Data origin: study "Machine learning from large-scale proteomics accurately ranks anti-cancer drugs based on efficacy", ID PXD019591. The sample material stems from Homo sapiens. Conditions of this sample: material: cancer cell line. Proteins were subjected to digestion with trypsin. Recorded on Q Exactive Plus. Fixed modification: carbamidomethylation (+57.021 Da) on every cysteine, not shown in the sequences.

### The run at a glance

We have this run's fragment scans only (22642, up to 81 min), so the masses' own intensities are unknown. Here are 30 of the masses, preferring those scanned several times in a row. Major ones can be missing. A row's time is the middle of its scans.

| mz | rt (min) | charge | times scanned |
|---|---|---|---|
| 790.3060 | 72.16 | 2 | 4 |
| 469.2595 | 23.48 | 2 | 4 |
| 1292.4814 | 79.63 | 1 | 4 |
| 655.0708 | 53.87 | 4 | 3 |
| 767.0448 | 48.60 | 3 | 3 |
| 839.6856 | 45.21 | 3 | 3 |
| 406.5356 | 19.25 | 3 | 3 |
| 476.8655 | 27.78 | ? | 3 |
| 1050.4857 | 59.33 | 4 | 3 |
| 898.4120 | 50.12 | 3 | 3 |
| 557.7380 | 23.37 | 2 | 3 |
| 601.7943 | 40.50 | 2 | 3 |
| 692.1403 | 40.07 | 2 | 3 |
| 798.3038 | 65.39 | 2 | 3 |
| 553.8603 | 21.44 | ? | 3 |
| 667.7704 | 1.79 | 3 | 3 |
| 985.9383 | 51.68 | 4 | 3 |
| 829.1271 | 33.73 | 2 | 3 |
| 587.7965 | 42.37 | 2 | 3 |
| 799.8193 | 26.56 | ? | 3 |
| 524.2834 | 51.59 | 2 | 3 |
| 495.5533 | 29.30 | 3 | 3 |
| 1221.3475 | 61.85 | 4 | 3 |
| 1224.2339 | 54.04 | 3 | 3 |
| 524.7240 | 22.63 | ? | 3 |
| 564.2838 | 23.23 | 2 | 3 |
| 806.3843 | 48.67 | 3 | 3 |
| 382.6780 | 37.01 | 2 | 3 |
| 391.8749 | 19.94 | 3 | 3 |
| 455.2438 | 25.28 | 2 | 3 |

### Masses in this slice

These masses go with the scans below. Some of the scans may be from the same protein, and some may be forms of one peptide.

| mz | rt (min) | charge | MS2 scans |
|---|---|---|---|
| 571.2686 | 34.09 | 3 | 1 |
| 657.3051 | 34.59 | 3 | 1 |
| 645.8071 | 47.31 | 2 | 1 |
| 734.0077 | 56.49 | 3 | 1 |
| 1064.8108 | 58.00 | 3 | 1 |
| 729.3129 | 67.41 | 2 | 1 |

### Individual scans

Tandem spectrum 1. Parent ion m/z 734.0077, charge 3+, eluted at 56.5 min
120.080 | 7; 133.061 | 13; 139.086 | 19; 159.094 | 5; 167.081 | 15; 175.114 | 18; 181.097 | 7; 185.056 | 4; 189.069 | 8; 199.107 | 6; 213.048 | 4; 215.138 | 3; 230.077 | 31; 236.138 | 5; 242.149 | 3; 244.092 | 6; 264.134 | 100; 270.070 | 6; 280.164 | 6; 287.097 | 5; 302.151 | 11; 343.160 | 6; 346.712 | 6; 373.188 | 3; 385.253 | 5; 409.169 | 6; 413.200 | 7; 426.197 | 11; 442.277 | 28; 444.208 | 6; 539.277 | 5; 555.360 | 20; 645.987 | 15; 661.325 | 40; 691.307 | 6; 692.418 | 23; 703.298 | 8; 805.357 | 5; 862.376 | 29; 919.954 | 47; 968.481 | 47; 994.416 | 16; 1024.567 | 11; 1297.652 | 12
Proposed peptide: S(+79.97)PPPTVDESADNAFHLGPLR, probability 0.90
Protein: DDB1- and CUL4-associated factor 5 (DCAF5, Q96JK2)
Identified fragments: 120.080 is immonium F, 167.081 is b2-H3PO4, 181.097 is internal-PT-H2O, 199.107 is internal-PT, 230.077 is internal-DN, 264.134 is b3-H3PO4, 346.712 is y6²⁺, 385.253 is y3, 413.200 is internal-PTVD, 442.277 is y4, 555.360 is y5, 645.987 is y18³⁺, 692.418 is y6, 919.954 is y17²⁺, 968.481 is y18²⁺, 1024.567 is y9, 1297.652 is y12

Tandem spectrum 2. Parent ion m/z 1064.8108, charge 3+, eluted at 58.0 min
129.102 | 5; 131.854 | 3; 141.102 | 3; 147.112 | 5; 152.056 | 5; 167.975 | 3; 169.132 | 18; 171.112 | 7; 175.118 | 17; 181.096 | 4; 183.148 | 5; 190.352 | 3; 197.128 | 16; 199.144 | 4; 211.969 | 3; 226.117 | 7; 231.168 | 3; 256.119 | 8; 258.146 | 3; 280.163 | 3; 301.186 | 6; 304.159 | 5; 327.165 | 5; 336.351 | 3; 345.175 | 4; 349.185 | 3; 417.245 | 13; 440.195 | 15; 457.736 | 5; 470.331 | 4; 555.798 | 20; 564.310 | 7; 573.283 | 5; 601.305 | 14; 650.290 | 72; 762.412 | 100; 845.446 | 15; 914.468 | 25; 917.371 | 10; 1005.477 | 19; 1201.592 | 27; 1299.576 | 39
Proposed peptide: VSGTLDT(+79.97)PEKTVDSQGPTPVCT(+79.97)PTFLER, probability 0.55; alternatively VSGTLDTPEKTVDS(+79.97)QGPTPVCT(+79.97)PTFLER, probability 0.20; alternatively VSGTLDTPEKT(+79.97)VDSQGPTPVCT(+79.97)PTFLER, probability 0.10; alternatively VSGTLDTPEKTVDSQGPT(+79.97)PVCT(+79.97)PTFLER, probability 0.05
The peaks do not settle the modification site.
Protein: MKI67 FHA domain-interacting nucleolar phosphoprotein (NIFK, Q9BYG3)
Identified fragments (first sequence): 169.132 is internal-PV-CO, 175.118 is y1, 197.128 is internal-PV, 226.117 is b3-H2O, 258.146 is internal-EK, 304.159 is y2, 327.165 is b4-H2O, 345.175 is b4, 417.245 is y3, 564.310 is y4, 573.283 is b6, 601.305 is y10-H3PO4²⁺, 650.290 is y10²⁺, 762.412 is y6, 845.446 is y7-H3PO4, 1005.477 is y8-H3PO4, 1201.592 is y10-H3PO4, 1299.576 is y10

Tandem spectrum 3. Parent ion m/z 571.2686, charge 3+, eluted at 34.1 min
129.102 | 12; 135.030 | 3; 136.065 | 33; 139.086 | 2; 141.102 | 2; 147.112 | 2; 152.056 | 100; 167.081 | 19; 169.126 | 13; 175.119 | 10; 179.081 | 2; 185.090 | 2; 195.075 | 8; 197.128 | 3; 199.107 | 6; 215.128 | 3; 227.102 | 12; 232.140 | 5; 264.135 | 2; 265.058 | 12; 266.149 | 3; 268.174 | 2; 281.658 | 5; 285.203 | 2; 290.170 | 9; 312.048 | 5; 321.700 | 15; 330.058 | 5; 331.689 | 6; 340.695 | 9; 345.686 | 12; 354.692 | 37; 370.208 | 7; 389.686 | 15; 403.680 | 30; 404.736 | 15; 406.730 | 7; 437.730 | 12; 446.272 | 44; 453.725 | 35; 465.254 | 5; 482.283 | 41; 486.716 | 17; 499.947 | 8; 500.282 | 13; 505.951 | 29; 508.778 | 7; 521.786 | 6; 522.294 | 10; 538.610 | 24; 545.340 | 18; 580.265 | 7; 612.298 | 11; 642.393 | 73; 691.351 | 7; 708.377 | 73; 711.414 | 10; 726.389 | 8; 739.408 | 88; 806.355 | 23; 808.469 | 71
Proposed peptide: KRQS(+79.97)PEPS(+79.97)PVTLGR, probability 0.99
Protein: Bromodomain adjacent to zinc finger domain protein 1A (BAZ1A, Q9NRL2)
Identified fragments: 175.119 is y1, 197.128 is internal-PV, 199.107 is internal-PE-CO, 215.128 is y4-NH3²⁺, 227.102 is internal-PE, 232.140 is y2, 265.058 is internal-S(+79.97)P, 268.174 is b2-NH3, 285.203 is b2, 290.170 is b5-H3PO4²⁺, 321.700 is y6²⁺, 354.692 is b6-H3PO4²⁺, 403.680 is b6²⁺, 404.736 is y8-H3PO4²⁺, 446.272 is y4, 453.725 is y8²⁺, 482.283 is b4-H3PO4, 486.716 is b8-H3PO4²⁺, 538.610 is prec-H3PO4³⁺, 545.340 is y5, 580.265 is b4, 642.393 is y6, 708.377 is b6-H3PO4, 711.414 is y7-H3PO4, 806.355 is b6, 808.469 is y8-H3PO4

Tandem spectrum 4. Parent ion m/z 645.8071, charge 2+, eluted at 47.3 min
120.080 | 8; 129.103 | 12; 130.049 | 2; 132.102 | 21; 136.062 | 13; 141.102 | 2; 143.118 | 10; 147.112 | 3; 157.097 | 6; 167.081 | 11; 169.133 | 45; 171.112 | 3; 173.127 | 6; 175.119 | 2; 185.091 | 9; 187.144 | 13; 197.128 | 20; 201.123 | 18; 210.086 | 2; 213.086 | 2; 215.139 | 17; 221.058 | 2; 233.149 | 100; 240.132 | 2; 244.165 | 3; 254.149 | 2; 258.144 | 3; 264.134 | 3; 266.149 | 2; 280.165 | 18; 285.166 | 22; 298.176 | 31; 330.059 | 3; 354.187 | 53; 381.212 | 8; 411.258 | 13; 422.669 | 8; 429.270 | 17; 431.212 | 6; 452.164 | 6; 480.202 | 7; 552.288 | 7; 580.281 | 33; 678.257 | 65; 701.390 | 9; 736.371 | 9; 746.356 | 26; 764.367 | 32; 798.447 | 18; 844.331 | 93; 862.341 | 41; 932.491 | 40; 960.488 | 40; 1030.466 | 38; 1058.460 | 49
Proposed peptide: RQS(+79.97)PEPSPVTL, probability 0.99
Protein: Bromodomain adjacent to zinc finger domain protein 1A (BAZ1A, Q9NRL2)
Identified fragments: 132.102 is y1, 157.097 is internal-PS-CO, 167.081 is internal-PS-H2O, 169.133 is internal-PV-CO, 173.127 is internal-VT-CO, 185.091 is internal-PS, 197.128 is internal-PV, 201.123 is internal-VT, 215.139 is y2-H2O, 233.149 is y2, 280.165 is internal-PVT-H2O, 285.166 is b2, 298.176 is internal-PVT, 354.187 is b3-H3PO4, 381.212 is internal-PSPV, 411.258 is y4-H2O, 422.669 is b7-H2O²⁺, 429.270 is y4, 431.212 is b8-H3PO4²⁺, 452.164 is b3, 480.202 is b8²⁺, 580.281 is b5-H3PO4, 678.257 is b5, 764.367 is b7-H3PO4, 844.331 is b7-H2O, 862.341 is b7, 960.488 is b9-H3PO4, 1030.466 is a9, 1058.460 is b9

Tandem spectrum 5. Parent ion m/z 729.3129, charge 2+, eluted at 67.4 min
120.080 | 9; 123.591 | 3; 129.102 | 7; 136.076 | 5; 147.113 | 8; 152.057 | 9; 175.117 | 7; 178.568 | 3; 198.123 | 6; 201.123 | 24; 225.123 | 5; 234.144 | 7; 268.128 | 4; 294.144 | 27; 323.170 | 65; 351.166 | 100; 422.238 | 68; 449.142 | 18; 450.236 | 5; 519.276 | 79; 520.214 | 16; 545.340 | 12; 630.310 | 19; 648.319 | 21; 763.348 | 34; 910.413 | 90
Proposed peptide: (-17.03)-QIS(+79.97)GVFDEPSTSK, probability 0.99
Protein: Microtubule-associated protein 10 (MAP10, Q9P2G4)
Identified fragments: 120.080 is immonium F, 129.102 is y1-H2O, 147.113 is y1, 225.123 is b2, 234.144 is y2, 294.144 is b3-H3PO4, 351.166 is b4-H3PO4, 449.142 is b4, 450.236 is b5-H3PO4, 519.276 is y5, 630.310 is y6-H2O, 648.319 is y6, 763.348 is y7, 910.413 is y8

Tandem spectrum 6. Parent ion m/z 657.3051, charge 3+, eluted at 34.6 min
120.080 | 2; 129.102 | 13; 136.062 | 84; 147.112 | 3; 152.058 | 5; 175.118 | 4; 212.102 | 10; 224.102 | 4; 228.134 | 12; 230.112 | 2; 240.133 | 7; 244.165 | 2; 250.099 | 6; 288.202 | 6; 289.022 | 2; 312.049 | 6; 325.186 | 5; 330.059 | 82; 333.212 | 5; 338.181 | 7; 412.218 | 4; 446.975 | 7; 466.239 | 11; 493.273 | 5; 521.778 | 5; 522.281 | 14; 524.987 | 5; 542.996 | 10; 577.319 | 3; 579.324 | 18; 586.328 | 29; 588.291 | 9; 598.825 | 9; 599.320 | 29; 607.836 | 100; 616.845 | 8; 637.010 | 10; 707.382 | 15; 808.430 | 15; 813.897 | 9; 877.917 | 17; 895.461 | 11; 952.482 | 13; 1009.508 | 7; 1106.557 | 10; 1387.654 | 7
Proposed peptide: VQEKPDS(+79.97)PGGSTQIQRY, probability 0.99
Protein: Unconventional myosin-IXb (MYO9B, Q13459)
Identified fragments: 212.102 is internal-PGG, 228.134 is b2, 338.181 is y2, 466.239 is y3, 579.324 is y4, 588.291 is y11-H3PO4²⁺, 707.382 is y5, 808.430 is y6, 895.461 is y7, 952.482 is y8, 1009.508 is y9, 1106.557 is y10, 1387.654 is y13-H3PO4

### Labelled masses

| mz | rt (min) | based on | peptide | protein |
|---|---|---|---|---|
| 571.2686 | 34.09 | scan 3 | KRQS(+79.97)PEPS(+79.97)PVTLGR | BAZ1A |
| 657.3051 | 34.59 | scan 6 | VQEKPDS(+79.97)PGGSTQIQRY | MYO9B |
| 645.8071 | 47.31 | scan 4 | RQS(+79.97)PEPSPVTL | BAZ1A |
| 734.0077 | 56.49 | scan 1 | S(+79.97)PPPTVDESADNAFHLGPLR | DCAF5 |
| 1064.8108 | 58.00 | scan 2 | VSGTLDT(+79.97)PEKTVDSQGPTPVCT(+79.97)PTFLER (site uncertain) | NIFK |
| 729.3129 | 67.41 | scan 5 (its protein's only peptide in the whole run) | (-17.03)-QIS(+79.97)GVFDEPSTSK | MAP10 (rests on one peptide) |

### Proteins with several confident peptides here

- Scans 3 and 4: 2 peptides of Bromodomain adjacent to zinc finger domain protein 1A (BAZ1A, Q9NRL2). These scans cover residues 1410-1423 of its 1556 residues.